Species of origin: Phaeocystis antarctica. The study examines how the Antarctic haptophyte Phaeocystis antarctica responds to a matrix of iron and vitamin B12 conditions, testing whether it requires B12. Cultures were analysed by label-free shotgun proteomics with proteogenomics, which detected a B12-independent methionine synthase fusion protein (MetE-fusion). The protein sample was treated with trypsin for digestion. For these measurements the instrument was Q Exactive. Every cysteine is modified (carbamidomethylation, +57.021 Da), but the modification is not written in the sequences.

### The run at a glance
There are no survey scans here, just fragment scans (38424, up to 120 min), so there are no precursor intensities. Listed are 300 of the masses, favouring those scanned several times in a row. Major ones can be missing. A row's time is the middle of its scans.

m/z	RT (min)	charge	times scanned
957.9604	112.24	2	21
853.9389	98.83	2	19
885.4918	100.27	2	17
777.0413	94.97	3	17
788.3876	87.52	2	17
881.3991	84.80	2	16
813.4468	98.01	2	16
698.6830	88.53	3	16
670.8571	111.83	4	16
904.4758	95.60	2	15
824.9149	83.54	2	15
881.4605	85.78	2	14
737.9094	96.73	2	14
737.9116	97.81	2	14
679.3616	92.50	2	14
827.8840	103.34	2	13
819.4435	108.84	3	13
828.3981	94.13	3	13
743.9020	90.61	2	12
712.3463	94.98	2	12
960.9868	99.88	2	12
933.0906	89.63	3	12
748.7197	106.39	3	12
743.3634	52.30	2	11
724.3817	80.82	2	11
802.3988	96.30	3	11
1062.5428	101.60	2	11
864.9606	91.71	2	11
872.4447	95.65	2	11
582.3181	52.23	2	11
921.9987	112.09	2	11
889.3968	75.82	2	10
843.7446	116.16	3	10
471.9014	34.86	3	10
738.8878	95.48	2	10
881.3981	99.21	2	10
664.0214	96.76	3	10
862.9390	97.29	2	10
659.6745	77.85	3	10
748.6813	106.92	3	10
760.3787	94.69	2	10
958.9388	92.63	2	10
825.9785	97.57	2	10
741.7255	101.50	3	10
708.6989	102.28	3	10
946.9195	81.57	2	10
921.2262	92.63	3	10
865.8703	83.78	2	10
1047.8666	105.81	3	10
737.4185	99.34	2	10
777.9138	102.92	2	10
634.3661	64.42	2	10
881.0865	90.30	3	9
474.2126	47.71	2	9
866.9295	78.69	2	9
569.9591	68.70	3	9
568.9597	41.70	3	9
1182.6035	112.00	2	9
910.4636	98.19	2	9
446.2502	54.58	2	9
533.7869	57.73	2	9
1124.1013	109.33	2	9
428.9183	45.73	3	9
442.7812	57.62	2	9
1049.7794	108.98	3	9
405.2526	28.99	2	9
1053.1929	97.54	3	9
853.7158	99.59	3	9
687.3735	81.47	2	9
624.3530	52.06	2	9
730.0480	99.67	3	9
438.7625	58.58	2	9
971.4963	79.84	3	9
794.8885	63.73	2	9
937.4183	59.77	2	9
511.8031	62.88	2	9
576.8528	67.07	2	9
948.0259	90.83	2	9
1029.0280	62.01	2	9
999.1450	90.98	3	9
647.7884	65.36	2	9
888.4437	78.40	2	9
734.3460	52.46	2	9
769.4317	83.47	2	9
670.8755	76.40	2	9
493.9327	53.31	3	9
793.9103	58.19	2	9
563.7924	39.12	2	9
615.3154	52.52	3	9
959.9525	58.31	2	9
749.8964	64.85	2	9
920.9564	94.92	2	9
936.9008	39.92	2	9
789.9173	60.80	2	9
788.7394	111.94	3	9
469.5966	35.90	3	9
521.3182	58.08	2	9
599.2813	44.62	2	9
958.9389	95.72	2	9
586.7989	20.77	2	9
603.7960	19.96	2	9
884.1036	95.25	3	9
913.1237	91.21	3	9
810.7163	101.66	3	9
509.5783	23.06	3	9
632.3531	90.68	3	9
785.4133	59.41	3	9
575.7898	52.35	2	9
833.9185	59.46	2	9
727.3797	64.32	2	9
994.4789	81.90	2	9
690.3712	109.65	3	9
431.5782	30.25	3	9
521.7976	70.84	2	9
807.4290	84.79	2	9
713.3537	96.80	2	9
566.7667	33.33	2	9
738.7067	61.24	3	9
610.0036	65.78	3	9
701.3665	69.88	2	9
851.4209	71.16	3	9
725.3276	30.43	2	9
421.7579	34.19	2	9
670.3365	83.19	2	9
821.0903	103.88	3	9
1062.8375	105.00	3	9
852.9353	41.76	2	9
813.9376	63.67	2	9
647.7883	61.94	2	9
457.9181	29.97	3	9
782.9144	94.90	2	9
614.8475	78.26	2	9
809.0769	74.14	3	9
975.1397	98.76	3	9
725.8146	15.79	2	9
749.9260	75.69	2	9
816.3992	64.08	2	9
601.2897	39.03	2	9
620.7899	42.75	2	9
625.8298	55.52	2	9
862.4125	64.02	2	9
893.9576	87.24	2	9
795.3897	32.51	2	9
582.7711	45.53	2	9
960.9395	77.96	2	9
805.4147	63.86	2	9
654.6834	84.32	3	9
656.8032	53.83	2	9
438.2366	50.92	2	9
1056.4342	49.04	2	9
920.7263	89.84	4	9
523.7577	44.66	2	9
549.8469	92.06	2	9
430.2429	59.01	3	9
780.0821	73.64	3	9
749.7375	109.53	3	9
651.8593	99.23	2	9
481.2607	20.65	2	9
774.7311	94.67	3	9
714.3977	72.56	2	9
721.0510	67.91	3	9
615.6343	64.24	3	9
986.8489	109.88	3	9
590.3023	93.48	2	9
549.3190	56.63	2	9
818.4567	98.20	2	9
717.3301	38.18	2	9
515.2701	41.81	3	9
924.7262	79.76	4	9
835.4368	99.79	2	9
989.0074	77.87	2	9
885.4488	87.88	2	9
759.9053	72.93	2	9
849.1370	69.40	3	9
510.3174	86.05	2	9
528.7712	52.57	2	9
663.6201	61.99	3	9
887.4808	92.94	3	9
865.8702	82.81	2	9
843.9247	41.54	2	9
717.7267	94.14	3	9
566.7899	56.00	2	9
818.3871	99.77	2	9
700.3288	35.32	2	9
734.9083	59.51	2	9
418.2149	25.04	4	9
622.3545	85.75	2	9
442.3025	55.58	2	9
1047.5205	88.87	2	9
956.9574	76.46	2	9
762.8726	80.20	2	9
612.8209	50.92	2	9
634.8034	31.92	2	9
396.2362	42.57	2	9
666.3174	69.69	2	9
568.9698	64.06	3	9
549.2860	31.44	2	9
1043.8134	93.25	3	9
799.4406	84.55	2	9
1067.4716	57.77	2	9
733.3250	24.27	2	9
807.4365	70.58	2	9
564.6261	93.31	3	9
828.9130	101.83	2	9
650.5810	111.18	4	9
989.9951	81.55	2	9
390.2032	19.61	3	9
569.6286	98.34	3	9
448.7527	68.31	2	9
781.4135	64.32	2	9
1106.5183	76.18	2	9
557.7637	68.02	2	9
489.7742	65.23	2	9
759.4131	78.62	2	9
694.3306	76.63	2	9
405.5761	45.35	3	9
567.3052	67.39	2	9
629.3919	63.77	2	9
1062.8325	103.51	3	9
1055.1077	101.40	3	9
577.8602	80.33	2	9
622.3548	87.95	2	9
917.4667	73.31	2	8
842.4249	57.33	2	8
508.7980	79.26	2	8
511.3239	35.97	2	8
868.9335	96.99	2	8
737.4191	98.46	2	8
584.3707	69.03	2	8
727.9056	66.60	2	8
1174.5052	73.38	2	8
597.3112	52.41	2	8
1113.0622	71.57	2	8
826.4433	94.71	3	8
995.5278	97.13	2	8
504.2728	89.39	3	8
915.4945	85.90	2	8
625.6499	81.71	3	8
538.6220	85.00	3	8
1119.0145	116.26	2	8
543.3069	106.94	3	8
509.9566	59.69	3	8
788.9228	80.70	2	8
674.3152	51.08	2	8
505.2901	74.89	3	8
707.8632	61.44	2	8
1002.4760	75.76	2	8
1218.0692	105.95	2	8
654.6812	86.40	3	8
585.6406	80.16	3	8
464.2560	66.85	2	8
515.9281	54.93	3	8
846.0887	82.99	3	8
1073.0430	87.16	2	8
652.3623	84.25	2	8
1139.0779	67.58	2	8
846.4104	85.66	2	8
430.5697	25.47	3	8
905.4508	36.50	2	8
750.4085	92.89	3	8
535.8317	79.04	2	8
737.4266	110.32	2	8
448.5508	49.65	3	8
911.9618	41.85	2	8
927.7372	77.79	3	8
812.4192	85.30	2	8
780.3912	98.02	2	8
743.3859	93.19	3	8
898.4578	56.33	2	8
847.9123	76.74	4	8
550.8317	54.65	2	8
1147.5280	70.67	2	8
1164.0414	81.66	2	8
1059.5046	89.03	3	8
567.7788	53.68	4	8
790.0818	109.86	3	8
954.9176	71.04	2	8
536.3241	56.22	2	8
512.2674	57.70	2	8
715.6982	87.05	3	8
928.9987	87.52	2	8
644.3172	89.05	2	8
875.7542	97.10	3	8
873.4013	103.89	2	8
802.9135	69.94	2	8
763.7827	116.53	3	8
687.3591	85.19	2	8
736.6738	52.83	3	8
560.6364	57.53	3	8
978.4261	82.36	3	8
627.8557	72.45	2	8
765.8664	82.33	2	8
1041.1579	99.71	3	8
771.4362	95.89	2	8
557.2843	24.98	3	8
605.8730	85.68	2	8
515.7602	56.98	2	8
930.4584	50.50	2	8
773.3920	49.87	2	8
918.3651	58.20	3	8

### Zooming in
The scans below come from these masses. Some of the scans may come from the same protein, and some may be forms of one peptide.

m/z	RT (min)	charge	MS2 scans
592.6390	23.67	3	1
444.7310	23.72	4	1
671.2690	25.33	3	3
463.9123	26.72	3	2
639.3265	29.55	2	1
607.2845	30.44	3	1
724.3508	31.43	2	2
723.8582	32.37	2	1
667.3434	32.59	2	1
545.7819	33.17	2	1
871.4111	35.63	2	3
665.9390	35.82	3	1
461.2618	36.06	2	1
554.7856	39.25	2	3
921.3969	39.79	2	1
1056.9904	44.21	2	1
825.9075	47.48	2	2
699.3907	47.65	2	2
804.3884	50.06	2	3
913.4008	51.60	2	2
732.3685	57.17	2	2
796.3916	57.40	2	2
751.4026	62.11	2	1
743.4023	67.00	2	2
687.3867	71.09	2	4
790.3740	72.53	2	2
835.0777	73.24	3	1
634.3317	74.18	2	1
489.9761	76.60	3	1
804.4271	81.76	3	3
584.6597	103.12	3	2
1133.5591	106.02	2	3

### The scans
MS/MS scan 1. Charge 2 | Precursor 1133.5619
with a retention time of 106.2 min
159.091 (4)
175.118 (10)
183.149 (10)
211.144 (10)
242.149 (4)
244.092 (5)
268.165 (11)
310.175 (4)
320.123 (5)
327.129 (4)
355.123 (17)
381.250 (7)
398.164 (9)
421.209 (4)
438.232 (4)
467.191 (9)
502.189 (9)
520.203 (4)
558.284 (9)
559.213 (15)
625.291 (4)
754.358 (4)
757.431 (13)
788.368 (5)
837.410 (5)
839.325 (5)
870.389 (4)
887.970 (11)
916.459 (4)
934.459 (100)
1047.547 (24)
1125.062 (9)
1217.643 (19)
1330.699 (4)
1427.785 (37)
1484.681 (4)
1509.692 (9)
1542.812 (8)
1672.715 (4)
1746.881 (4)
Identified fragments: 310.18: y2 +YK; 438.23: y3 +Q; 837.41: y7; 934.46: y8 +P; 1047.55: y9 +L; 1217.64: y11 +GL; 1427.79: y13 +PL; 1542.81: y14 +D; 1746.88: y16 +GF; 520.20: b5; 839.33: b8 +GFD; 421.21: y3-NH3; 916.46: y8-H2O; 355.12: b4-H2O; 502.19: b5-H2O; 559.21: b6-H2O; 183.15: PL-CO internal; 211.14: PL internal; 244.09: NE internal; 268.17: PLG internal; 320.12: GDF internal; 381.25: PLGL internal; 398.16: PGNE internal; 467.19: DFGF internal; 625.29: PGNEVQ internal
Peptide: EAGDFGFDPLGLLPGNEVQYK
Certainty: fairly high
Protein: Chlorophyll a-b binding protein, chloroplastic (PANT1444_LOCUS4099, A0A7S0E8X2)

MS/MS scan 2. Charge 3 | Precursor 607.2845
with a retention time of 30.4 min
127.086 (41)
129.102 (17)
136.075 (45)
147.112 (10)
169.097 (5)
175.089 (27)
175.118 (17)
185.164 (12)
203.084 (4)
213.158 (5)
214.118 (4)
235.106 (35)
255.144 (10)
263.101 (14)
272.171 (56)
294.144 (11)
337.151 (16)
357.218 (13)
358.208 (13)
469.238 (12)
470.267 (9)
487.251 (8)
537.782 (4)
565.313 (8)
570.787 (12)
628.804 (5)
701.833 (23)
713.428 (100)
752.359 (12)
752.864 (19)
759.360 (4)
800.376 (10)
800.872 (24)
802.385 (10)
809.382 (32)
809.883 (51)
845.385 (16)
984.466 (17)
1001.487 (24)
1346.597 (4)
Identified fragments: 175.12: y1 +R; 272.17: y2 +P; 984.47: y10; 570.79: y11^2+ +R; 701.83: y13^2+ +FD; 752.36: y14^2+ +T; 809.38: y15^2+ +N; 203.08: b2 +AM; 255.14: y2-NH3; 800.38: y15-H2O^2+; 800.87: y15-NH3^2+; 175.09: a2; 752.86: y14^2+ M+1; 809.88: y15^2+ M+1
Peptide: AMNTFDRPEAGSAAEPR
Certainty: fairly high
Protein: NADH:quinone oxidoreductase/Mrp antiporter transmembrane domain-containing protein (PANT1444_LOCUS1228, A0A7S0HC62)

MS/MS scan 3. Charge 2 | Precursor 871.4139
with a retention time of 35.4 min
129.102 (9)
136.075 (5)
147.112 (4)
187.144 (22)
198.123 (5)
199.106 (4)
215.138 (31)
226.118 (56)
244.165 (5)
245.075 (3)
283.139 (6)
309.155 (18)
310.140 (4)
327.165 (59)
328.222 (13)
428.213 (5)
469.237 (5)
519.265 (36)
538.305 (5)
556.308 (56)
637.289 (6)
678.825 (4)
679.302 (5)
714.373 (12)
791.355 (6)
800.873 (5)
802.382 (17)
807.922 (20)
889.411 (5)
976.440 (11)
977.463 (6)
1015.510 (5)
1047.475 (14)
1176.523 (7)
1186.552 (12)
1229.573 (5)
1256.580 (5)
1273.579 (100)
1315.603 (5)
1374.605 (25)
Identified fragments: 519.27: y4; 802.38: y7 +PAD; 889.41: y8 +S; 976.44: y9 +S; 1047.48: y10 +A; 1176.52: y11 +E; 1273.58: y12 +P; 637.29: y12^2+; 1374.61: y13 +T; 469.24: b5; 679.30: y13-NH3^2+; 791.36: y15-H2O^2+; 309.16: PQT-H2O internal; 327.17: PQT internal
Peptide: AAPQTPEASSPADGTWR
Certainty: high
Protein: RanBP2-type domain-containing protein (PANT1444_LOCUS1615, A0A7S0HAA7)

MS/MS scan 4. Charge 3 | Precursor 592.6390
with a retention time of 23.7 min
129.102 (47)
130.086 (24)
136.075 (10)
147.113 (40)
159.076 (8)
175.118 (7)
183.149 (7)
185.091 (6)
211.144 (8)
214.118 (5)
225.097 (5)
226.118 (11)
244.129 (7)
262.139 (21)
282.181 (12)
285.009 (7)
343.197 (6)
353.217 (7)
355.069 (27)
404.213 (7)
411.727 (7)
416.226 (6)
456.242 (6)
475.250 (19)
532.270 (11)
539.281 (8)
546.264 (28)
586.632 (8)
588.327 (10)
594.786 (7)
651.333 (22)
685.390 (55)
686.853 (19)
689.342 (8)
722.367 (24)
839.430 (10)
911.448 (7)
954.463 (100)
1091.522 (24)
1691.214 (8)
Identified fragments: 147.11: y1 +K; 262.14: y2 +D; 404.21: y4 +AA; 475.25: y5 +A; 685.39: y7 +PL; 343.20: y7^2+; 411.73: y8^2+ +H; 159.08: b2 +SA; 416.23: b4 +TR; 839.43: b9; 954.46: b10 +D; 1091.52: b11 +H; 546.26: b11^2+; 594.79: b12^2+ +P; 651.33: b13^2+ +L; 686.85: b14^2+ +A; 722.37: b15^2+ +A; 129.10: y1-H2O; 130.09: y1-NH3; 244.13: y2-H2O; 586.63: precursor-H2O^3+; 183.15: PL-CO internal; 185.09: PS internal; 211.14: PL internal; 214.12: AAA internal; 282.18: PLA internal; 353.22: PLAA internal; 539.28: PLAAAD internal
Peptide: SATRPSPAADHPLAAADK
Certainty: high
Protein: RRM domain-containing protein (PANT1444_LOCUS8732, A0A7S0EIV0)

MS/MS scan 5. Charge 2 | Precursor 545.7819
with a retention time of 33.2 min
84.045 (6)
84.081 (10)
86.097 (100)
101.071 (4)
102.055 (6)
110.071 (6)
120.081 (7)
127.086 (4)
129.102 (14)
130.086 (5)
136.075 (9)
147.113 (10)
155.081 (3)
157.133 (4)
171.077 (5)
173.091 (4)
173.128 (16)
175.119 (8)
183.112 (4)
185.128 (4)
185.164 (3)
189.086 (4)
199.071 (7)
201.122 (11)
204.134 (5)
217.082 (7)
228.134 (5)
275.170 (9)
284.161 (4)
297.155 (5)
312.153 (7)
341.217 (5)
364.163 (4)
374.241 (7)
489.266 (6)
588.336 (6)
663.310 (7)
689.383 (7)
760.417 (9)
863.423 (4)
Identified fragments: 147.11: y1 +K; 364.16: y3 +GC; 663.31: y6 +ALD; 863.42: y8 +SI; 228.13: b2 +IN; 129.10: y1-H2O; 130.09: y1-NH3; 297.16: b3-H2O; 84.08: imm K-NH3; 86.10: imm L/I
Peptide: INSIALDGCK
Certainty: fairly high
Protein: C-CAP/cofactor C-like domain-containing protein (PANT1444_LOCUS18842, A0A7S0I044)

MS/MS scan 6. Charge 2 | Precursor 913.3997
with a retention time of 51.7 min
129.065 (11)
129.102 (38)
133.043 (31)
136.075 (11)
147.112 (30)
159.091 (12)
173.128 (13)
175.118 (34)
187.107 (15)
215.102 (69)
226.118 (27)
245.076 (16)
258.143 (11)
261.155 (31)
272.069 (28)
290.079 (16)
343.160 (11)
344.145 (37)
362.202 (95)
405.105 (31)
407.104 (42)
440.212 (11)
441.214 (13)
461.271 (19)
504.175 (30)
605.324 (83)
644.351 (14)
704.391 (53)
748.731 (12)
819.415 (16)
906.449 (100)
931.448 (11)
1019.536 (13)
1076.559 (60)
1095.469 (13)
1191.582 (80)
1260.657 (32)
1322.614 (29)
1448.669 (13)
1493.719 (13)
Identified fragments: 147.11: y1 +K; 261.16: y2 +N; 362.20: y3 +T; 461.27: y4 +V; 605.32: y6 +GS; 704.39: y7 +V; 819.42: y8 +D; 906.45: y9 +S; 1019.54: y10 +L; 1076.56: y11 +G; 1191.58: y12 +D; 1322.61: y13 +M; 215.10: b2 +VD; 344.15: b3 +E; 504.18: b4 +C; 129.10: y1-H2O; 187.11: a2; 245.08: DE internal; 258.14: GLS internal; 272.07: EC-H2O internal; 290.08: EC internal; 405.11: DEC internal; 407.10: CMD internal; 133.04: imm C(cam)
Peptide: VDECMDGLSDVGSVTNK
Certainty: high
Protein: GST N-terminal domain-containing protein (PANT1444_LOCUS16821, A0A7S0HRT5)

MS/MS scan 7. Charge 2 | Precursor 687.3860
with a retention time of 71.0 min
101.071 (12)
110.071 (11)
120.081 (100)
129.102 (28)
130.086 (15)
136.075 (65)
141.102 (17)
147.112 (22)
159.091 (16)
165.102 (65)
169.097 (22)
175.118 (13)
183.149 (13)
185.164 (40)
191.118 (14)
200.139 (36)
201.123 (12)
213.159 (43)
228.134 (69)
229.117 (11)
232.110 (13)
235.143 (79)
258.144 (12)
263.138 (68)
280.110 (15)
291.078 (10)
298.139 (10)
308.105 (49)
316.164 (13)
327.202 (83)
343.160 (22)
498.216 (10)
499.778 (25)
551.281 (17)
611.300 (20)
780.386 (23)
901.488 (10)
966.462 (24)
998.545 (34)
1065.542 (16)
Identified fragments: 147.11: y1 +K; 901.49: y8; 998.55: y9 +P; 499.78: y9^2+; 263.14: b2 +YV; 129.10: y1-H2O; 130.09: y1-NH3; 258.14: y2-NH3; 235.14: a2; 298.14: PAE internal; 498.22: PAEEA internal; 611.30: PAEEAL internal; 101.07: imm Q; 136.08: imm Y
Peptide: YVIPAEEALLQK
Certainty: fairly high
Protein: GST N-terminal domain-containing protein (PANT1444_LOCUS16821, A0A7S0HRT5)

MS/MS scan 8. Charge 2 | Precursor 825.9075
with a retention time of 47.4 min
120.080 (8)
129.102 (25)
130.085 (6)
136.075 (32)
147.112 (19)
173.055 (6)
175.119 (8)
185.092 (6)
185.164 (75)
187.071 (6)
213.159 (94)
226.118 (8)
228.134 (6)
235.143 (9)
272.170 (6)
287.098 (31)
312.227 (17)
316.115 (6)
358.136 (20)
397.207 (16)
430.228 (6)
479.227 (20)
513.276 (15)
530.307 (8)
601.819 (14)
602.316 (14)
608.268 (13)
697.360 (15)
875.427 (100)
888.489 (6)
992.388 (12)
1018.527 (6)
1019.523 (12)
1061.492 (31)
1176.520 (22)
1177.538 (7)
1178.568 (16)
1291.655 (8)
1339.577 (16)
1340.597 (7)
Identified fragments: 147.11: y1 +K; 479.23: y4 +CTA; 608.27: y5 +E; 875.43: y8 +PGI; 1061.49: y10 +GE; 1176.52: y11 +D; 1339.58: y12 +Y; 213.16: b2 +VI; 312.23: b3 +V; 129.10: y1-H2O; 130.09: y1-NH3; 185.16: a2; 187.07: GE internal; 397.21: EPGI internal; 136.08: imm Y
Peptide: VIVYDGEPGIECTAK
Certainty: high
Protein: ABC transporter domain-containing protein (PANT1444_LOCUS18711, A0A7S0NDG4)
Probable co-eluting peptide: DGNALCEGTTVHFVK, 2+, precursor 824.39. Ions: 173.06: b2; 287.10: b3; 358.14: b4; 530.31: y4; 888.49: y8

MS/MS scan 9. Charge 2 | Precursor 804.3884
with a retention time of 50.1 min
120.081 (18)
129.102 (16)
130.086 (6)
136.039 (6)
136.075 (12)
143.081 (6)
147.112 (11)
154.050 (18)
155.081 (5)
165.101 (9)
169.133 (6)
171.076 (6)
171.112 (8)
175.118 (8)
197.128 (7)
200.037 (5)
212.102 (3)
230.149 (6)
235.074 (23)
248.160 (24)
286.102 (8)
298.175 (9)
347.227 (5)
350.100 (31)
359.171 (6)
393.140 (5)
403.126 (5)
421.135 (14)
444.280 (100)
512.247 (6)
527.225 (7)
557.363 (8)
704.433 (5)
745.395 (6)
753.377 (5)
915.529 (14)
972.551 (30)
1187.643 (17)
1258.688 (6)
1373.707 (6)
Identified fragments: 147.11: y1 +K; 248.16: y2 +T; 347.23: y3 +V; 444.28: y4 +P; 557.36: y5 +L; 704.43: y6 +F; 915.53: y8 +PN; 972.55: y9 +G; 1187.64: y11 +SQ; 1258.69: y12 +A; 1373.71: y13 +D; 235.07: b2 +SM[+15.9949]; 350.10: b3 +D; 421.14: b4 +A; 129.10: y1-H2O; 130.09: y1-NH3; 230.15: y2-H2O; 171.08: b2-CH4SO; 286.10: b3-CH4SO; 403.13: b4-H2O; 393.14: a4; 155.08: GP internal; 169.13: PV-CO internal; 197.13: PV internal; 212.10: PN internal; 298.18: PVT internal; 359.17: PNF internal; 120.08: imm F
Peptide: SM[+15.9949]DASQGPNFLPVTK
Certainty: high
Protein: GST N-terminal domain-containing protein (PANT1444_LOCUS16821, A0A7S0HRT5)

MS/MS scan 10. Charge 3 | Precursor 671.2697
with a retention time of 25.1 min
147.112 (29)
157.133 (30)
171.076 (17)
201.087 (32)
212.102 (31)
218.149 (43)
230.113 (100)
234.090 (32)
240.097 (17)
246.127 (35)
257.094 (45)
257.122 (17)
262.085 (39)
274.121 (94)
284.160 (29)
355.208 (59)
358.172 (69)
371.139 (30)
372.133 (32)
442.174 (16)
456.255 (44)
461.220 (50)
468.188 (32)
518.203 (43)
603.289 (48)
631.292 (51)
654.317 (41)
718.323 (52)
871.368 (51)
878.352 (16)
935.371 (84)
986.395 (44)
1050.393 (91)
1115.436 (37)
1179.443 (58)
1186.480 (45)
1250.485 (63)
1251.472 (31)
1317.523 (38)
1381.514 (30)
Identified fragments: 147.11: y1 +K; 218.15: y2 +A; 355.21: y3 +H; 456.26: y4 +T; 603.29: y5 +M[+15.9949]; 718.32: y6 +D; 878.35: y7 +C; 935.37: y8 +G; 468.19: y8^2+; 1050.39: y9 +D; 1179.44: y10 +E; 1250.49: y11 +A; 1381.51: y12 +M; 274.12: b2 +IC; 631.29: b5 +TQQ; 654.32: y6-CH4SO; 871.37: y8-CH4SO; 986.40: y9-CH4SO; 1115.44: y10-CH4SO; 1186.48: y11-CH4SO; 1317.52: y12-CH4SO; 246.13: a2; 201.09: AE internal; 212.10: TQ-H2O internal; 230.11: TQ internal; 234.09: CT-CO internal; 257.12: QQ internal; 262.09: CT internal; 358.17: TQQ internal; 518.20: CTQQ internal
Peptide: ICTQQMAEDGCDM[+15.9949]THAK
Certainty: high
Protein: Uncharacterized protein (PANT1444_LOCUS16662, A0A6T7T9G6)

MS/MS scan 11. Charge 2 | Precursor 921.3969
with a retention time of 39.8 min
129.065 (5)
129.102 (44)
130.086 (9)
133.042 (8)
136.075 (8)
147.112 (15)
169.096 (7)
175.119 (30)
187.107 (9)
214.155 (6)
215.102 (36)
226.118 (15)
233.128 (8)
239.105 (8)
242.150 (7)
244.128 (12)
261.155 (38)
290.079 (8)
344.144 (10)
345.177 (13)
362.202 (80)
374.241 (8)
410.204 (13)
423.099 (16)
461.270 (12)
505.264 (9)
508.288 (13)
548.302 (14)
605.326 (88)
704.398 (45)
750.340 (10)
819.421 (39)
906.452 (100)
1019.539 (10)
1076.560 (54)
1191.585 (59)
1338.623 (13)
Relative to scan 6, the neutral mass is about 15.99 Da heavier. Shared peaks include scan 6's y4, y6, y7, y8, y9, y10, y11 and y12. Moved by the same mass: scan 6's y13 to 1338.62.
Identified fragments: 147.11: y1 +K; 261.16: y2 +N; 362.20: y3 +T; 461.27: y4 +V; 548.30: y5 +S; 605.33: y6 +G; 704.40: y7 +V; 819.42: y8 +D; 906.45: y9 +S; 1019.54: y10 +L; 1076.56: y11 +G; 1191.59: y12 +D; 1338.62: y13 +M[+15.9949]; 215.10: b2 +VD; 344.14: b3 +E; 129.10: y1-H2O; 130.09: y1-NH3; 244.13: y2-NH3; 345.18: y3-NH3; 187.11: a2; 290.08: EC internal; 423.10: CM[+15.9949]D internal; 133.04: imm C(cam)
Peptide: VDECM[+15.9949]DGLSDVGSVTNK
Certainty: high
Protein: GST N-terminal domain-containing protein (PANT1444_LOCUS16821, A0A7S0HRT5)

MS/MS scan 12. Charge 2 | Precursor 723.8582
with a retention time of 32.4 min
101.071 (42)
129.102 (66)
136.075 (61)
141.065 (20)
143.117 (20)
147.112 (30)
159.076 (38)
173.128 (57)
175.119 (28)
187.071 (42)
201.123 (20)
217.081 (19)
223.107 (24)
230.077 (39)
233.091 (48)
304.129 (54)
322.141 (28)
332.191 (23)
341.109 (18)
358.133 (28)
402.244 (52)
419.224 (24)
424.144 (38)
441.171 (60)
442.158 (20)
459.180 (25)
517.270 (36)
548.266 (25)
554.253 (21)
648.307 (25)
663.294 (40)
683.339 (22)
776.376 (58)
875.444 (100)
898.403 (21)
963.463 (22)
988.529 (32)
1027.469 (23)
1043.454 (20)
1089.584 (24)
Identified fragments: 147.11: y1 +K; 332.19: y3 +NA; 419.22: y4 +S; 548.27: y5 +E; 663.29: y6 +D; 776.38: y7 +I; 875.44: y8 +V; 988.53: y9 +I; 1089.58: y10 +T; 230.08: b2 +DN; 358.13: b3 +Q; 459.18: b4 +T; 129.10: y1-H2O; 201.12: y2-NH3; 341.11: b3-NH3; 441.17: b4-H2O; 442.16: b4-NH3; 554.25: b5-H2O; 217.08: ES internal; 101.07: imm Q
Peptide: DNQTIVIDESNAK
Certainty: high
Protein: C-CAP/cofactor C-like domain-containing protein (PANT1444_LOCUS18842, A0A7S0I044)

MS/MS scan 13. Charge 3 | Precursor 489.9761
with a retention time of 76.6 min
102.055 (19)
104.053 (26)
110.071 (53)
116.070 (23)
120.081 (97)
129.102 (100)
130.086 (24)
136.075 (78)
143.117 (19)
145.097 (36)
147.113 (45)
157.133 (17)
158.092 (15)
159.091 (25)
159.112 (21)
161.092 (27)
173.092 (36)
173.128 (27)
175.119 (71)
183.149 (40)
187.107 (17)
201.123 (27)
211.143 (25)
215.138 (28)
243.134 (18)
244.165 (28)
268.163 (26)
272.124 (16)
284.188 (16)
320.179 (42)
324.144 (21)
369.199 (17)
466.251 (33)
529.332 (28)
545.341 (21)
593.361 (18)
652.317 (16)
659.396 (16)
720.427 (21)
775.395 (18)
Identified fragments: 147.11: y1 +K; 244.17: y2 +P; 129.10: y1-H2O; 130.09: y1-NH3; 272.12: b3-H2O; 161.09: a2
Peptide: TSTVPLGLLTLKPK
Certainty: low
Protein: Protein xylosyltransferase (PANT1444_LOCUS19463, A0A7S0NES4), if the peptide is right

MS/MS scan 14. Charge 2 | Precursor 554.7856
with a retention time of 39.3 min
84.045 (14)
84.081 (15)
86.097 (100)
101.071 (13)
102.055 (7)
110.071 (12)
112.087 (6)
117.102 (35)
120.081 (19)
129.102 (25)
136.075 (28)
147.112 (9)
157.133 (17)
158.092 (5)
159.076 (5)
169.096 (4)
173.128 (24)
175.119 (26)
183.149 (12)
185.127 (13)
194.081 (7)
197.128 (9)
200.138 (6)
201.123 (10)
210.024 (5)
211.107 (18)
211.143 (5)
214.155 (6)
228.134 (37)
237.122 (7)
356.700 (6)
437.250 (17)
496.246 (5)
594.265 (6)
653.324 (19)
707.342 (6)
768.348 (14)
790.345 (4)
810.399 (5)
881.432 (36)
Identified fragments: 175.12: y1 +R; 437.25: y3 +YV; 653.32: y5 +TD; 768.35: y6 +D; 881.43: y7 +L; 228.13: b2 +VQ; 158.09: y1-NH3; 496.25: y8-H2O^2+; 211.11: b2-NH3; 200.14: a2; 84.05: imm Q-NH3; 86.10: imm L/I; 101.07: imm Q; 112.09: imm R-NH3; 136.08: imm Y
Peptide: VQLDTDYVR
Certainty: high
Protein: ABC transporter domain-containing protein (PANT1444_LOCUS18711, A0A7S0NDG4)

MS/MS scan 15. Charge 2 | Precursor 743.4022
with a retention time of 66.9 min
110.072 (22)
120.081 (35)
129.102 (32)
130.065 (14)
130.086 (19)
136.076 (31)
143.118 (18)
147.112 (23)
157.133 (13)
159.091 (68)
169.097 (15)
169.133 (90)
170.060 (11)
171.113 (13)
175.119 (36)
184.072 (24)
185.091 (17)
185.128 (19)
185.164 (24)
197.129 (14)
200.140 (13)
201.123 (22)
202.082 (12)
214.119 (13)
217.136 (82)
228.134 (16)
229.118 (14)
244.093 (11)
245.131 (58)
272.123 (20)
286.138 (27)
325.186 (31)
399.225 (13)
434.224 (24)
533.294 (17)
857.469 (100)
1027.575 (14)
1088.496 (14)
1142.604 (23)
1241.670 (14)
Identified fragments: 147.11: y1 +K; 434.22: y4 +TGE; 533.29: y5 +V; 857.47: y8 +PVQ; 1027.58: y10 +GL; 1142.60: y11 +D; 1241.67: y12 +V; 245.13: b2 +LM; 129.10: y1-H2O; 130.09: y1-NH3; 217.14: a2; 272.12: VDG internal; 286.14: DGL internal; 325.19: PVQ internal
Peptide: LMVDGLPVQVTGEK
Certainty: high
Protein: Glyceraldehyde-3-phosphate dehydrogenase (PANT1444_LOCUS2241, A0A7S0E1T7)

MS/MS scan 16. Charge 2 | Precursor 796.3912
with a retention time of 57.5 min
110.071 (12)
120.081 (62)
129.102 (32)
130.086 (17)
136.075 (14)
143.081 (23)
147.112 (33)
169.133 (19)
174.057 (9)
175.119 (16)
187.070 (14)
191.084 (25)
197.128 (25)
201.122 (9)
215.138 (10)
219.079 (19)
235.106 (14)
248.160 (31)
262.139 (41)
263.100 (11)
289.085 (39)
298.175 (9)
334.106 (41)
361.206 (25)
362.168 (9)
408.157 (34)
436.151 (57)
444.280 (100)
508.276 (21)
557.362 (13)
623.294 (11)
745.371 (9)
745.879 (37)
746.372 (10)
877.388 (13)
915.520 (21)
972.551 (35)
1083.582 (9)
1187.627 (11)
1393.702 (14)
Relative to scan 9, this peptide measures about 15.99 Da lighter. The peaks in common include scan 9's y1, y2, y4, y5, y8, y9 and y11. Moved by the same mass: scan 9's b2 to 219.08, b3 to 334.11.
Identified fragments: 147.11: y1 +K; 248.16: y2 +T; 444.28: y4 +PV; 557.36: y5 +L; 915.52: y8 +PNF; 972.55: y9 +G; 1187.63: y11 +SQ; 219.08: b2 +SM; 334.11: b3 +D; 129.10: y1-H2O; 130.09: y1-NH3; 1083.58: y10-NH3; 191.08: a2; 169.13: PV-CO internal; 187.07: DA internal; 197.13: PV internal; 201.12: VT internal; 298.18: PVT internal; 120.08: imm F
Peptide: SMDASQGPNFLPVTK
Certainty: high
Protein: GST N-terminal domain-containing protein (PANT1444_LOCUS16821, A0A7S0HRT5)

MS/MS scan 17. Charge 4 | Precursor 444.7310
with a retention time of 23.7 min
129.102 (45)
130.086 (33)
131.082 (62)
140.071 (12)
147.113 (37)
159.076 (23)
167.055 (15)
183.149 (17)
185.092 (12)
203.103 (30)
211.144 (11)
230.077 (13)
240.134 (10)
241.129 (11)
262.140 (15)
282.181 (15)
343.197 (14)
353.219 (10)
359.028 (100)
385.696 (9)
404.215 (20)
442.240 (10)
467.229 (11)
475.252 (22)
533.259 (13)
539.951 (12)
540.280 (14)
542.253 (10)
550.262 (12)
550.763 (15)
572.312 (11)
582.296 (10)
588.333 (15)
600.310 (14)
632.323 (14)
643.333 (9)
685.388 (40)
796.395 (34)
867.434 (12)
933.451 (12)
Same neutral mass as scan 4, at another charge and at about the same time. The peaks in common include that scan's b2, y1, y2, y4, y5, y7 and y7^2+.
Identified fragments: 147.11: y1 +K; 262.14: y2 +D; 404.22: y4 +AA; 475.25: y5 +A; 588.33: y6 +L; 685.39: y7 +P; 343.20: y7^2+; 540.28: y11^2+; 632.32: y13^2+ +SP; 539.95: y16^3+ +TRP; 159.08: b2 +SA; 600.31: b6; 129.10: y1-H2O; 130.09: y1-NH3; 582.30: b6-H2O; 131.08: a2; 572.31: a6; 183.15: PL-CO internal; 185.09: PS internal; 211.14: PL internal; 240.13: PAA internal; 282.18: PLA internal; 353.22: PLAA internal; 442.24: TRPS internal
Peptide: SATRPSPAADHPLAAADK
Certainty: high
Protein: RRM domain-containing protein (PANT1444_LOCUS8732, A0A7S0EIV0)

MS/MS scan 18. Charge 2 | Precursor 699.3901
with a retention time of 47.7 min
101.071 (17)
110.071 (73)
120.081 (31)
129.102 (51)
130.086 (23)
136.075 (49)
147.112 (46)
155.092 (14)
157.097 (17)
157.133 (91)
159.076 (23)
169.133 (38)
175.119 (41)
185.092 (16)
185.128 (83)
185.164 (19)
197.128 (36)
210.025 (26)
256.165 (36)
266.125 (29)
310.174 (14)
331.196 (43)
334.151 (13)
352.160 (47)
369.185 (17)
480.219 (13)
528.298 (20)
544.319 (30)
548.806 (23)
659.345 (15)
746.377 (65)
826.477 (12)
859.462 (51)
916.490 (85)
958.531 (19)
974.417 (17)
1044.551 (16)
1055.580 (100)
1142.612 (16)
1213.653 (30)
Identified fragments: 175.12: y1 +R; 544.32: y4 +QQL; 659.35: y5 +D; 746.38: y6 +S; 859.46: y7 +I; 958.53: y8 +V; 1055.58: y9 +P; 528.30: y9^2+; 1142.61: y10 +S; 1213.65: y11 +A; 185.13: b2 +AI; 256.17: b3 +A; 157.13: a2; 157.10: SP-CO internal; 159.08: AS internal; 169.13: PV-CO internal; 185.09: SP internal; 197.13: PV internal; 101.07: imm Q
Peptide: AIASPVISDQQLR
Certainty: high
Protein: Protein xylosyltransferase (PANT1444_LOCUS19463, A0A7S0NES4)

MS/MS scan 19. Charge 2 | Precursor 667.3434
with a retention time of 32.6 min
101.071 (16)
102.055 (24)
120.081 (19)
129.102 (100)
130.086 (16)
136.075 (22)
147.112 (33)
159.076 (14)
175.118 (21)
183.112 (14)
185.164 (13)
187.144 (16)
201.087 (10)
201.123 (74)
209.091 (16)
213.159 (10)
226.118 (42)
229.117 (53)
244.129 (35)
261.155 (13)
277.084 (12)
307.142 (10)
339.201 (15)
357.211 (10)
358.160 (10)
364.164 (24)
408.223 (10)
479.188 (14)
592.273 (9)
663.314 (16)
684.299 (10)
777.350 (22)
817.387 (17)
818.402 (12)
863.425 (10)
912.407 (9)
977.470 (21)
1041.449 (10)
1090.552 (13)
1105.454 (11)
Relative to scan 5, the neutral mass is about 243.12 Da heavier. The peaks in common include that scan's y1, y3, y6 and y8.
Identified fragments: 147.11: y1 +K; 307.14: y2 +C; 364.16: y3 +G; 479.19: y4 +D; 592.27: y5 +L; 663.31: y6 +A; 863.43: y8 +SI; 977.47: y9 +N; 1090.55: y10 +I; 244.13: b2 +DK; 357.21: b3 +I; 129.10: y1-H2O; 130.09: y1-NH3; 226.12: b2-H2O; 339.20: b3-H2O
Peptide: DKINSIALDGCK
Certainty: high
Protein: C-CAP/cofactor C-like domain-containing protein (PANT1444_LOCUS18842, A0A7S0I044)

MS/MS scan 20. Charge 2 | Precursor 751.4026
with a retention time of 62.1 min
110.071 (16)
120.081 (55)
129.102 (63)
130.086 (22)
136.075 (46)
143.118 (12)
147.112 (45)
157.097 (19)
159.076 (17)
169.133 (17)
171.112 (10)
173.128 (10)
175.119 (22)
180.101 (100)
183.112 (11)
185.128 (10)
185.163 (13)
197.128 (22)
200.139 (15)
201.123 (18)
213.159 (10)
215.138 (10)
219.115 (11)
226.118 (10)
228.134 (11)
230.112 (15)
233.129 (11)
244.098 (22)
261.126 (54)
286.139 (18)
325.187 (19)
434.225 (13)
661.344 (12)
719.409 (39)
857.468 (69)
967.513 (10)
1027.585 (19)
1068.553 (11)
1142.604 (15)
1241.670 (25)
Compared with scan 15, the neutral mass is about 16.00 Da heavier. Shared peaks include scan 15's y1, y4, y8, y10, y11 and y12. Shifted by that mass: that scan's b2 to 261.13.
Identified fragments: 147.11: y1 +K; 434.23: y4 +TGE; 661.34: y6 +QV; 857.47: y8 +PV; 1027.59: y10 +GL; 1142.60: y11 +D; 1241.67: y12 +V; 261.13: b2 +LM[+15.9949]; 129.10: y1-H2O; 130.09: y1-NH3; 197.13: b2-CH4SO; 233.13: a2; 286.14: DGL internal; 325.19: PVQ internal
Peptide: LM[+15.9949]VDGLPVQVTGEK
Certainty: high
Protein: Glyceraldehyde-3-phosphate dehydrogenase (PANT1444_LOCUS2241, A0A7S0E1T7)

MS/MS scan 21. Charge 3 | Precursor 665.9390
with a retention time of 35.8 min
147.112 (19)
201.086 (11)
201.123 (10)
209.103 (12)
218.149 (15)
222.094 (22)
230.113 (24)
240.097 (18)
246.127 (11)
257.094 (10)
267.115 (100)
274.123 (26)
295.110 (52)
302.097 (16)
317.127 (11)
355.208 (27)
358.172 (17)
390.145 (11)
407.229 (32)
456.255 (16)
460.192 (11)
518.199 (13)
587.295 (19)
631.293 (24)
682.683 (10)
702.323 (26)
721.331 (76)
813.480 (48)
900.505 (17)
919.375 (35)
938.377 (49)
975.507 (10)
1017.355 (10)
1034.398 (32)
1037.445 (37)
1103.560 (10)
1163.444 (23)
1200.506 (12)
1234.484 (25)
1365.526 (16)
Compared with scan 10, this peptide measures about 15.99 Da lighter. Shared peaks include that scan's b2, b5, y1, y2, y3 and y4. Moved by the same mass, divided by the ion's charge: that scan's y5 to 587.30, y6 to 702.32, y8 to 919.38, y8^2+ to 460.19, y9 to 1034.40.
Identified fragments: 147.11: y1 +K; 218.15: y2 +A; 355.21: y3 +H; 456.26: y4 +T; 587.30: y5 +M; 702.32: y6 +D; 919.38: y8 +GC; 460.19: y8^2+; 1034.40: y9 +D; 1163.44: y10 +E; 1234.48: y11 +A; 1365.53: y12 +M; 274.12: b2 +IC; 631.29: b5 +TQQ; 201.12: y2-NH3; 246.13: a2; 302.10: EDG internal; 358.17: TQQ internal; 390.15: CTQ internal; 518.20: CTQQ internal
Peptide: ICTQQMAEDGCDMTHAK
Certainty: high
Protein: Uncharacterized protein (PANT1444_LOCUS16662, A0A6T7T9G6)

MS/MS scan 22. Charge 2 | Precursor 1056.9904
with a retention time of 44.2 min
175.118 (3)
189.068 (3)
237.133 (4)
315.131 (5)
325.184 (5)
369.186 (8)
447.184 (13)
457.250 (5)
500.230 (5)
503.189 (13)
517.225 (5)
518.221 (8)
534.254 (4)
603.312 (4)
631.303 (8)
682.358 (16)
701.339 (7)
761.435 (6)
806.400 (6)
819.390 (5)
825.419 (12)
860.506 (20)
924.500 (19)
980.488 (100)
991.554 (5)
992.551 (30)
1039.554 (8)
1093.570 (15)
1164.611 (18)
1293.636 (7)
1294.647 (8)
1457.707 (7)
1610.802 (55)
Identified fragments: 175.12: y1 +R; 457.25: y4 +GPQ; 682.36: y6 +PQ; 980.49: y9 +PSN; 1093.57: y10 +L; 1164.61: y11 +A; 1293.64: y12 +E; 1610.80: y15 +PGY; 189.07: b2 +GM; 503.19: b5 +ENA; 315.13: ENA internal; 447.18: PGYE internal; 518.22: PGYEA internal; 631.30: PGYEAL internal; 1294.65: y12 M+1
Peptide: GMENAPGYEALPSNPQGPQR
Certainty: fairly high
Protein: RanBP2-type domain-containing protein (PANT1444_LOCUS1615, A0A7S0HAA7)

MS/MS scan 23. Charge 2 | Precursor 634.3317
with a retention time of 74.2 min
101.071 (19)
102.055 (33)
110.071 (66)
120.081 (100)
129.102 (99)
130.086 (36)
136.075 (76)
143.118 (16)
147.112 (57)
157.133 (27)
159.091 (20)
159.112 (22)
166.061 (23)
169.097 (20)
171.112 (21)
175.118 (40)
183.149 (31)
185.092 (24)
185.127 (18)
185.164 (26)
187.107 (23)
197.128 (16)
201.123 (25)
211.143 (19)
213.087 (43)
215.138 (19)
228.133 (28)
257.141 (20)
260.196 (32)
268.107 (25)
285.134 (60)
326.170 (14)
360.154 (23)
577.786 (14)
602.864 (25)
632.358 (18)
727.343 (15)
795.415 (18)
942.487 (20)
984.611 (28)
Identified fragments: 147.11: y1 +K; 260.20: y2 +L; 632.36: y6; 795.42: y7 +Y; 942.49: y8 +F; 577.79: y10^2+ +PD; 211.14: b2 +LP; 326.17: b3 +D; 129.10: y1-H2O; 130.09: y1-NH3; 183.15: a2; 360.15: PDF internal; 120.08: imm F; 136.08: imm Y
Peptide: LPDFYTGVDLK
Certainty: high
Protein: NADH:quinone oxidoreductase/Mrp antiporter transmembrane domain-containing protein (PANT1444_LOCUS1228, A0A7S0HC62)

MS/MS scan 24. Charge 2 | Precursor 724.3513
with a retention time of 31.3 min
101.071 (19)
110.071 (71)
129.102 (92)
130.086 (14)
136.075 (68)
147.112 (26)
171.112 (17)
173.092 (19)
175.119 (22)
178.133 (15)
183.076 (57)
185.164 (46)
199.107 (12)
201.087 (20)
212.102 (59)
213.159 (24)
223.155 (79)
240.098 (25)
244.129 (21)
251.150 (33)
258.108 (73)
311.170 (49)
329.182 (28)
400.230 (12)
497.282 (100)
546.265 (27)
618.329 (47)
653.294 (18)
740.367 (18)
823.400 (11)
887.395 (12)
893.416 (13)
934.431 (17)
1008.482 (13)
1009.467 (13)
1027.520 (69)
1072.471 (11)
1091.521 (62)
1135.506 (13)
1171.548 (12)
Identified fragments: 147.11: y1 +K; 618.33: y5; 893.42: y8 +GAM[+15.9949]; 1091.52: y10 +PT; 546.27: y10^2+; 201.09: b2 +EA; 258.11: b3 +G; 129.10: y1-H2O; 130.09: y1-NH3; 1027.52: y10-CH4SO; 183.08: b2-H2O; 240.10: b3-H2O; 173.09: a2
Peptide: EAGVPTGAM[+15.9949]PCTLK
Certainty: fairly high
Protein: Coatomer subunit gamma (PANT1444_LOCUS10845, A0A7S0ENX7)

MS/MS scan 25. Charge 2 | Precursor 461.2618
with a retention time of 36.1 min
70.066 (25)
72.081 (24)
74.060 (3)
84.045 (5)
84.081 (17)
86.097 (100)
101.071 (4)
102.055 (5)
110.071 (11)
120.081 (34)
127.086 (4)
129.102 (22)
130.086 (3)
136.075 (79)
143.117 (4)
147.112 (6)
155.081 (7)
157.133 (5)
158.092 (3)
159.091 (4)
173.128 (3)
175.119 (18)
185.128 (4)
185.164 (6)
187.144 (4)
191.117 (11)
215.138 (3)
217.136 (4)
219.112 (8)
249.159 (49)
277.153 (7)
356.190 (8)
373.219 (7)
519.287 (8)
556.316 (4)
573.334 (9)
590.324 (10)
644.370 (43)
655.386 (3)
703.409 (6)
Identified fragments: 175.12: y1 +R; 519.29: y5; 590.32: y6 +A; 703.41: y7 +I; 219.11: b2 +FA; 158.09: y1-NH3; 191.12: a2; 72.08: imm V; 86.10: imm L/I; 120.08: imm F
Peptide: FAIASSAVR
Certainty: high
Protein: ABC transporter domain-containing protein (PANT1444_LOCUS18711, A0A7S0NDG4)

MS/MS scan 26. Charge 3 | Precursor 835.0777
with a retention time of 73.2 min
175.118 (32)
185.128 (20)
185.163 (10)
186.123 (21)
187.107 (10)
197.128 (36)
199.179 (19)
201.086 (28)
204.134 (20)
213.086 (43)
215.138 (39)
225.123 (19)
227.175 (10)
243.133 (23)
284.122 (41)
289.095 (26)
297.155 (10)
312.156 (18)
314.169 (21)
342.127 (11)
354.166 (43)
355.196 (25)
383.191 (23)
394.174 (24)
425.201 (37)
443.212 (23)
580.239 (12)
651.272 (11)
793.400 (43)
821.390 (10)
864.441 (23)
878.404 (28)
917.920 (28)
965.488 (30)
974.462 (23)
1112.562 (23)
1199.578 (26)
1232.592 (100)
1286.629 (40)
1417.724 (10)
Identified fragments: 394.17: y3 +CSK; 580.24: y5 +GE; 651.27: y6 +A; 821.39: y8 +GL; 878.40: y9 +G; 1232.59: y13; 917.92: y19^2+; 974.46: y20^2+ +I; 243.13: b2 +EL; 443.21: b4 +EA; 225.12: b2-H2O; 354.17: b3-H2O; 425.20: b4-H2O; 215.14: a2; 185.13: AL internal; 186.12: GK internal; 199.18: LI-CO internal; 201.09: EA internal; 227.18: LI internal; 289.10: CGA internal; 314.17: LEA internal; 355.20: PGSI internal
Peptide: ELEALICGAEGKPGSIGGLAGECSK
Certainty: fairly high
Protein: RanBP2-type domain-containing protein (PANT1444_LOCUS1615, A0A7S0HAA7)

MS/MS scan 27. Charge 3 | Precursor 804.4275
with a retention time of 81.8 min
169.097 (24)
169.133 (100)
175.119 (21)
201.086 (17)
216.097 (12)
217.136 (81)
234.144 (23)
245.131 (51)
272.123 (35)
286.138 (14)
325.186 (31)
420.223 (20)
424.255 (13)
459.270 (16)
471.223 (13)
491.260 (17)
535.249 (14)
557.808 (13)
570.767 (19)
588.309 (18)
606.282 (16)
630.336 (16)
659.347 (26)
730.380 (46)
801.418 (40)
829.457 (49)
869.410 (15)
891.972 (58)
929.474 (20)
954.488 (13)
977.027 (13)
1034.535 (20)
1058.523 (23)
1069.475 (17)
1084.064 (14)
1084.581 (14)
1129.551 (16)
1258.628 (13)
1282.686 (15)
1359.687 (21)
Identified fragments: 234.14: y2 +SK; 420.22: y3 +W; 491.26: y4 +A; 829.46: y8; 1359.69: y13; 891.97: y17^2+; 977.03: y19^2+ +GL; 1034.54: y20^2+ +D; 1084.06: y21^2+ +V; 245.13: b2 +LM; 217.14: a2; 272.12: VDG internal; 286.14: DGL internal; 325.19: PVQ internal; 424.26: PVQV internal
Peptide: LMVDGLPVQVTGEKDPGAIAWSK
Certainty: fairly high
Protein: Glyceraldehyde-3-phosphate dehydrogenase (PANT1444_LOCUS2241, A0A7S0E1T7)

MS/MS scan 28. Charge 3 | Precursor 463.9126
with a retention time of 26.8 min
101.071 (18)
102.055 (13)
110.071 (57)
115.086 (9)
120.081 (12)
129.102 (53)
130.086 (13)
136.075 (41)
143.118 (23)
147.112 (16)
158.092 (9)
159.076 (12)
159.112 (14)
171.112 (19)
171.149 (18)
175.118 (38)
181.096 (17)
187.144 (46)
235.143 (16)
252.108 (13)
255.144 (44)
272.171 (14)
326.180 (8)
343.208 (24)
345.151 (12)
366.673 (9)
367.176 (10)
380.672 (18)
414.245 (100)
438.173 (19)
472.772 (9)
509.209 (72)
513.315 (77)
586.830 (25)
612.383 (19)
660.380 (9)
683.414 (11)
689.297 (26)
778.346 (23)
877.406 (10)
Identified fragments: 175.12: y1 +R; 272.17: y2 +P; 343.21: y3 +A; 414.25: y4 +A; 513.32: y5 +V; 612.38: y6 +V; 683.41: y7 +A; 252.11: b2 +HN; 438.17: b4 +DA; 509.21: b5 +A; 778.35: b8 +PTA; 877.41: b9 +V; 158.09: y1-NH3; 255.14: y2-NH3; 326.18: y3-NH3; 689.30: b7-H2O; 345.15: b7-H2O^2+; 380.67: b8-H2O^2+; 143.12: AV-CO internal; 171.11: AV internal; 110.07: imm H
Peptide: HNDAAPTAVVAAPR
Certainty: high
Protein: Protein xylosyltransferase (PANT1444_LOCUS19463, A0A7S0NES4)

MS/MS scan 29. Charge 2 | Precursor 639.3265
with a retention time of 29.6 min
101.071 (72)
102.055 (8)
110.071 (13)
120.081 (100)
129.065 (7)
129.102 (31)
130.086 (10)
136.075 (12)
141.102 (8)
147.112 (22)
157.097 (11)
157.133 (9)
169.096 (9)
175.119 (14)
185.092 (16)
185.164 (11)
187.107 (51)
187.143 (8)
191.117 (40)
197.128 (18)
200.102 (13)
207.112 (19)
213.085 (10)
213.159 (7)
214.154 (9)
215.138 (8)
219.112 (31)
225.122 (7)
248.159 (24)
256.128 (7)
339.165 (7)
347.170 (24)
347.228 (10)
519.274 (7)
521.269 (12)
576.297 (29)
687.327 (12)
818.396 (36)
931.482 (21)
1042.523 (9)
Identified fragments: 147.11: y1 +K; 248.16: y2 +T; 347.23: y3 +V; 519.27: y5 +GD; 576.30: y6 +G; 818.40: y8 +NQ; 931.48: y9 +L; 219.11: b2 +FA; 347.17: b3 +Q; 129.10: y1-H2O; 130.09: y1-NH3; 687.33: y7-NH3; 521.27: y10-H2O^2+; 191.12: a2; 200.10: AQ internal; 101.07: imm Q; 120.08: imm F
Peptide: FAQLNQGGDVTK
Certainty: high
Protein: C-CAP/cofactor C-like domain-containing protein (PANT1444_LOCUS18842, A0A7S0I044)

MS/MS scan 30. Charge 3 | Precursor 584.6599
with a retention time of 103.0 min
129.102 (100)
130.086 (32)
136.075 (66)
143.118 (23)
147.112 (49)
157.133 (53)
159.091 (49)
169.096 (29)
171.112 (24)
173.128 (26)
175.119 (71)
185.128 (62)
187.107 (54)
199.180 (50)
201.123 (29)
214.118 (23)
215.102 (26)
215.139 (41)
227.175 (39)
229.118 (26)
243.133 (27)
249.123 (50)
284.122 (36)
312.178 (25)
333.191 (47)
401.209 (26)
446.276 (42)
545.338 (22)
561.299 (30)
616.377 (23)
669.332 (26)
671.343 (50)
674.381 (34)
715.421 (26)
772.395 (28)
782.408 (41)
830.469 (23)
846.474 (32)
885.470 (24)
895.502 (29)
Identified fragments: 175.12: y1 +R; 312.18: y2 +H; 669.33: y5 +EVE; 782.41: y6 +L; 895.50: y7 +L; 671.34: y11^2+; 185.13: b2 +LA; 157.13: a2; 284.12: DPA internal; 136.08: imm Y
Peptide: LALLDPAYLLEVEHR
Certainty: high
Protein: Protein xylosyltransferase (PANT1444_LOCUS19463, A0A7S0NES4)

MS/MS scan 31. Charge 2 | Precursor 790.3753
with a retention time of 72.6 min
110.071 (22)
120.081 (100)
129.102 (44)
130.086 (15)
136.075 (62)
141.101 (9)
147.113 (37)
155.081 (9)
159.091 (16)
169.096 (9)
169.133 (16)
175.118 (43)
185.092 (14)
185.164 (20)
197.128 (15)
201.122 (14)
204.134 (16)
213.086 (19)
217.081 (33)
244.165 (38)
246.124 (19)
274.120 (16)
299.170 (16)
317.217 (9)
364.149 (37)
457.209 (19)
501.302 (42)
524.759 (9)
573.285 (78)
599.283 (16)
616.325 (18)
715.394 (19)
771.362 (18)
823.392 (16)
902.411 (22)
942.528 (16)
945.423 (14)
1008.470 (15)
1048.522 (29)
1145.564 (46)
Identified fragments: 147.11: y1 +K; 244.17: y2 +P; 524.76: y10^2+; 1145.56: y11 +P; 573.29: y11^2+; 217.08: b2 +TD; 364.15: b3 +F; 129.10: y1-H2O; 130.09: y1-NH3; 141.10: AP-CO internal; 169.10: AP internal; 457.21: PPFD internal; 599.28: PPFDAA internal; 120.08: imm F
Peptide: TDFAPPFDAATAMPK
Certainty: fairly high
Protein: NADH:quinone oxidoreductase/Mrp antiporter transmembrane domain-containing protein (PANT1444_LOCUS1228, A0A7S0HC62)

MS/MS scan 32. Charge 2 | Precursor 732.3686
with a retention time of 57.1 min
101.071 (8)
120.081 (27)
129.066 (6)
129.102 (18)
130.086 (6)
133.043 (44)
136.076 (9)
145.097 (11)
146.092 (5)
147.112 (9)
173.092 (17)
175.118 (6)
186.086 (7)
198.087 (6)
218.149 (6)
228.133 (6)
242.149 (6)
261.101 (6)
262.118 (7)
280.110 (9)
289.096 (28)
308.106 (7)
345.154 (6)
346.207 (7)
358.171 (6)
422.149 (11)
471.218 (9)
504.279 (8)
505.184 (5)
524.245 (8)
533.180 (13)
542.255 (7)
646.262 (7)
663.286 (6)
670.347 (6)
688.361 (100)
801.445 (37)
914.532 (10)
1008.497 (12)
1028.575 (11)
Identified fragments: 147.11: y1 +K; 218.15: y2 +A; 346.21: y4 +GA; 504.28: y6 +GT; 688.36: y8 +PS; 801.45: y9 +I; 914.53: y10 +I; 1028.58: y11 +N; 129.07: b2 +GA; 289.10: b3 +C; 663.29: b6 +FNI; 129.10: y1-H2O; 130.09: y1-NH3; 670.35: y8-H2O; 533.18: b5-NH3; 646.26: b6-NH3; 101.07: a2; 261.10: a3; 228.13: NI internal; 262.12: FN internal; 280.11: CF-CO internal; 308.11: CF internal; 422.15: CFN internal; 471.22: PSGTGA internal; 120.08: imm F; 133.04: imm C(cam)
Peptide: GACFNIIPSGTGAAK
Certainty: high
Protein: Glyceraldehyde-3-phosphate dehydrogenase (PANT1444_LOCUS2241, A0A7S0E1T7)

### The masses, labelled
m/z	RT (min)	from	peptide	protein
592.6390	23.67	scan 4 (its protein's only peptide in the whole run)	SATRPSPAADHPLAAADK	RRM domain-containing protein (A0A7S0EIV0) (rests on one peptide)
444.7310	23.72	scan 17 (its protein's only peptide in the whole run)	SATRPSPAADHPLAAADK	RRM domain-containing protein (A0A7S0EIV0) (rests on one peptide)
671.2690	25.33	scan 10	ICTQQMAEDGCDM[+15.9949]THAK	Uncharacterized protein (A0A6T7T9G6)
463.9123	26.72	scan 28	HNDAAPTAVVAAPR	Protein xylosyltransferase (A0A7S0NES4)
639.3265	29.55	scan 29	FAQLNQGGDVTK	C-CAP/cofactor C-like domain-containing protein (A0A7S0I044)
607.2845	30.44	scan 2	AMNTFDRPEAGSAAEPR	NADH:quinone oxidoreductase/Mrp antiporter transmembrane domain-containing protein (A0A7S0HC62)
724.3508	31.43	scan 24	EAGVPTGAM[+15.9949]PCTLK	Coatomer subunit gamma (A0A7S0ENX7)
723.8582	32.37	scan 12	DNQTIVIDESNAK	C-CAP/cofactor C-like domain-containing protein (A0A7S0I044)
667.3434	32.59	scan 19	DKINSIALDGCK	C-CAP/cofactor C-like domain-containing protein (A0A7S0I044)
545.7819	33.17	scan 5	INSIALDGCK	C-CAP/cofactor C-like domain-containing protein (A0A7S0I044)
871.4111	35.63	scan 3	AAPQTPEASSPADGTWR	RanBP2-type domain-containing protein (A0A7S0HAA7)
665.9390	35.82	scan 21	ICTQQMAEDGCDMTHAK	Uncharacterized protein (A0A6T7T9G6)
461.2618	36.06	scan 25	FAIASSAVR	ABC transporter domain-containing protein (A0A7S0NDG4)
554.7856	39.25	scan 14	VQLDTDYVR	ABC transporter domain-containing protein (A0A7S0NDG4)
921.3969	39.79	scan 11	VDECM[+15.9949]DGLSDVGSVTNK	GST N-terminal domain-containing protein (A0A7S0HRT5)
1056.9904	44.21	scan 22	GMENAPGYEALPSNPQGPQR	RanBP2-type domain-containing protein (A0A7S0HAA7)
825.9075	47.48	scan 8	VIVYDGEPGIECTAK	ABC transporter domain-containing protein (A0A7S0NDG4)
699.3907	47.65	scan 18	AIASPVISDQQLR	Protein xylosyltransferase (A0A7S0NES4)
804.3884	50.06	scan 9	SM[+15.9949]DASQGPNFLPVTK	GST N-terminal domain-containing protein (A0A7S0HRT5)
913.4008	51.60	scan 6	VDECMDGLSDVGSVTNK	GST N-terminal domain-containing protein (A0A7S0HRT5)
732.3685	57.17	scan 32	GACFNIIPSGTGAAK	Glyceraldehyde-3-phosphate dehydrogenase (A0A7S0E1T7)
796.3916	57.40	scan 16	SMDASQGPNFLPVTK	GST N-terminal domain-containing protein (A0A7S0HRT5)
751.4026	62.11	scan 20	LM[+15.9949]VDGLPVQVTGEK	Glyceraldehyde-3-phosphate dehydrogenase (A0A7S0E1T7)
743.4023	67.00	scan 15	LMVDGLPVQVTGEK	Glyceraldehyde-3-phosphate dehydrogenase (A0A7S0E1T7)
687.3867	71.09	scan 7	YVIPAEEALLQK	GST N-terminal domain-containing protein (A0A7S0HRT5)
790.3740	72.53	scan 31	TDFAPPFDAATAMPK	NADH:quinone oxidoreductase/Mrp antiporter transmembrane domain-containing protein (A0A7S0HC62)
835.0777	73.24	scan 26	ELEALICGAEGKPGSIGGLAGECSK	RanBP2-type domain-containing protein (A0A7S0HAA7)
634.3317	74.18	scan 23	LPDFYTGVDLK	NADH:quinone oxidoreductase/Mrp antiporter transmembrane domain-containing protein (A0A7S0HC62)
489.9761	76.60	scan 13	TSTVPLGLLTLKPK (uncertain)	Protein xylosyltransferase (A0A7S0NES4), if the peptide is right
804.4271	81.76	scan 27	LMVDGLPVQVTGEKDPGAIAWSK	Glyceraldehyde-3-phosphate dehydrogenase (A0A7S0E1T7)
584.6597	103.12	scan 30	LALLDPAYLLEVEHR	Protein xylosyltransferase (A0A7S0NES4)
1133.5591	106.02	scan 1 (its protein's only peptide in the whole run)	EAGDFGFDPLGLLPGNEVQYK	Chlorophyll a-b binding protein, chloroplastic (A0A7S0E8X2) (rests on one peptide)

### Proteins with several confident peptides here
- Scans 2, 23 and 31: 3 peptides of NADH:quinone oxidoreductase/Mrp antiporter transmembrane domain-containing protein (PANT1444_LOCUS1228, A0A7S0HC62). These scans cover residues 380-396, 542-556 and 1247-1257 of its 1337 residues.
- Scans 3, 22 and 26: 3 peptides of RanBP2-type domain-containing protein (PANT1444_LOCUS1615, A0A7S0HAA7). These scans cover residues 145-164 and 335-376 of its 411 residues.
- Scans 5, 12, 19 and 29: 4 peptides of C-CAP/cofactor C-like domain-containing protein (PANT1444_LOCUS18842, A0A7S0I044). These scans cover residues 41-52, 105-117 and 134-145 of its 249 residues.
- Scans 6, 7, 9, 11 and 16: 3 peptides of GST N-terminal domain-containing protein (PANT1444_LOCUS16821, A0A7S0HRT5). These scans cover residues 155-169, 217-228 and 360-376 of its 442 residues.
- Scans 8, 14 and 25: 3 peptides of ABC transporter domain-containing protein (PANT1444_LOCUS18711, A0A7S0NDG4). These scans cover residues 129-137, 185-193 and 526-540 of its 617 residues.
- Scans 15, 20, 27 and 32: 3 peptides of Glyceraldehyde-3-phosphate dehydrogenase (PANT1444_LOCUS2241, A0A7S0E1T7). These scans cover residues 66-88 and 199-213 of its 330 residues.
- Scans 18, 28 and 30: 3 peptides of Protein xylosyltransferase (PANT1444_LOCUS19463, A0A7S0NES4). These scans cover residues 220-232 and 705-733 of its 1046 residues. Scan 13 may belong here too.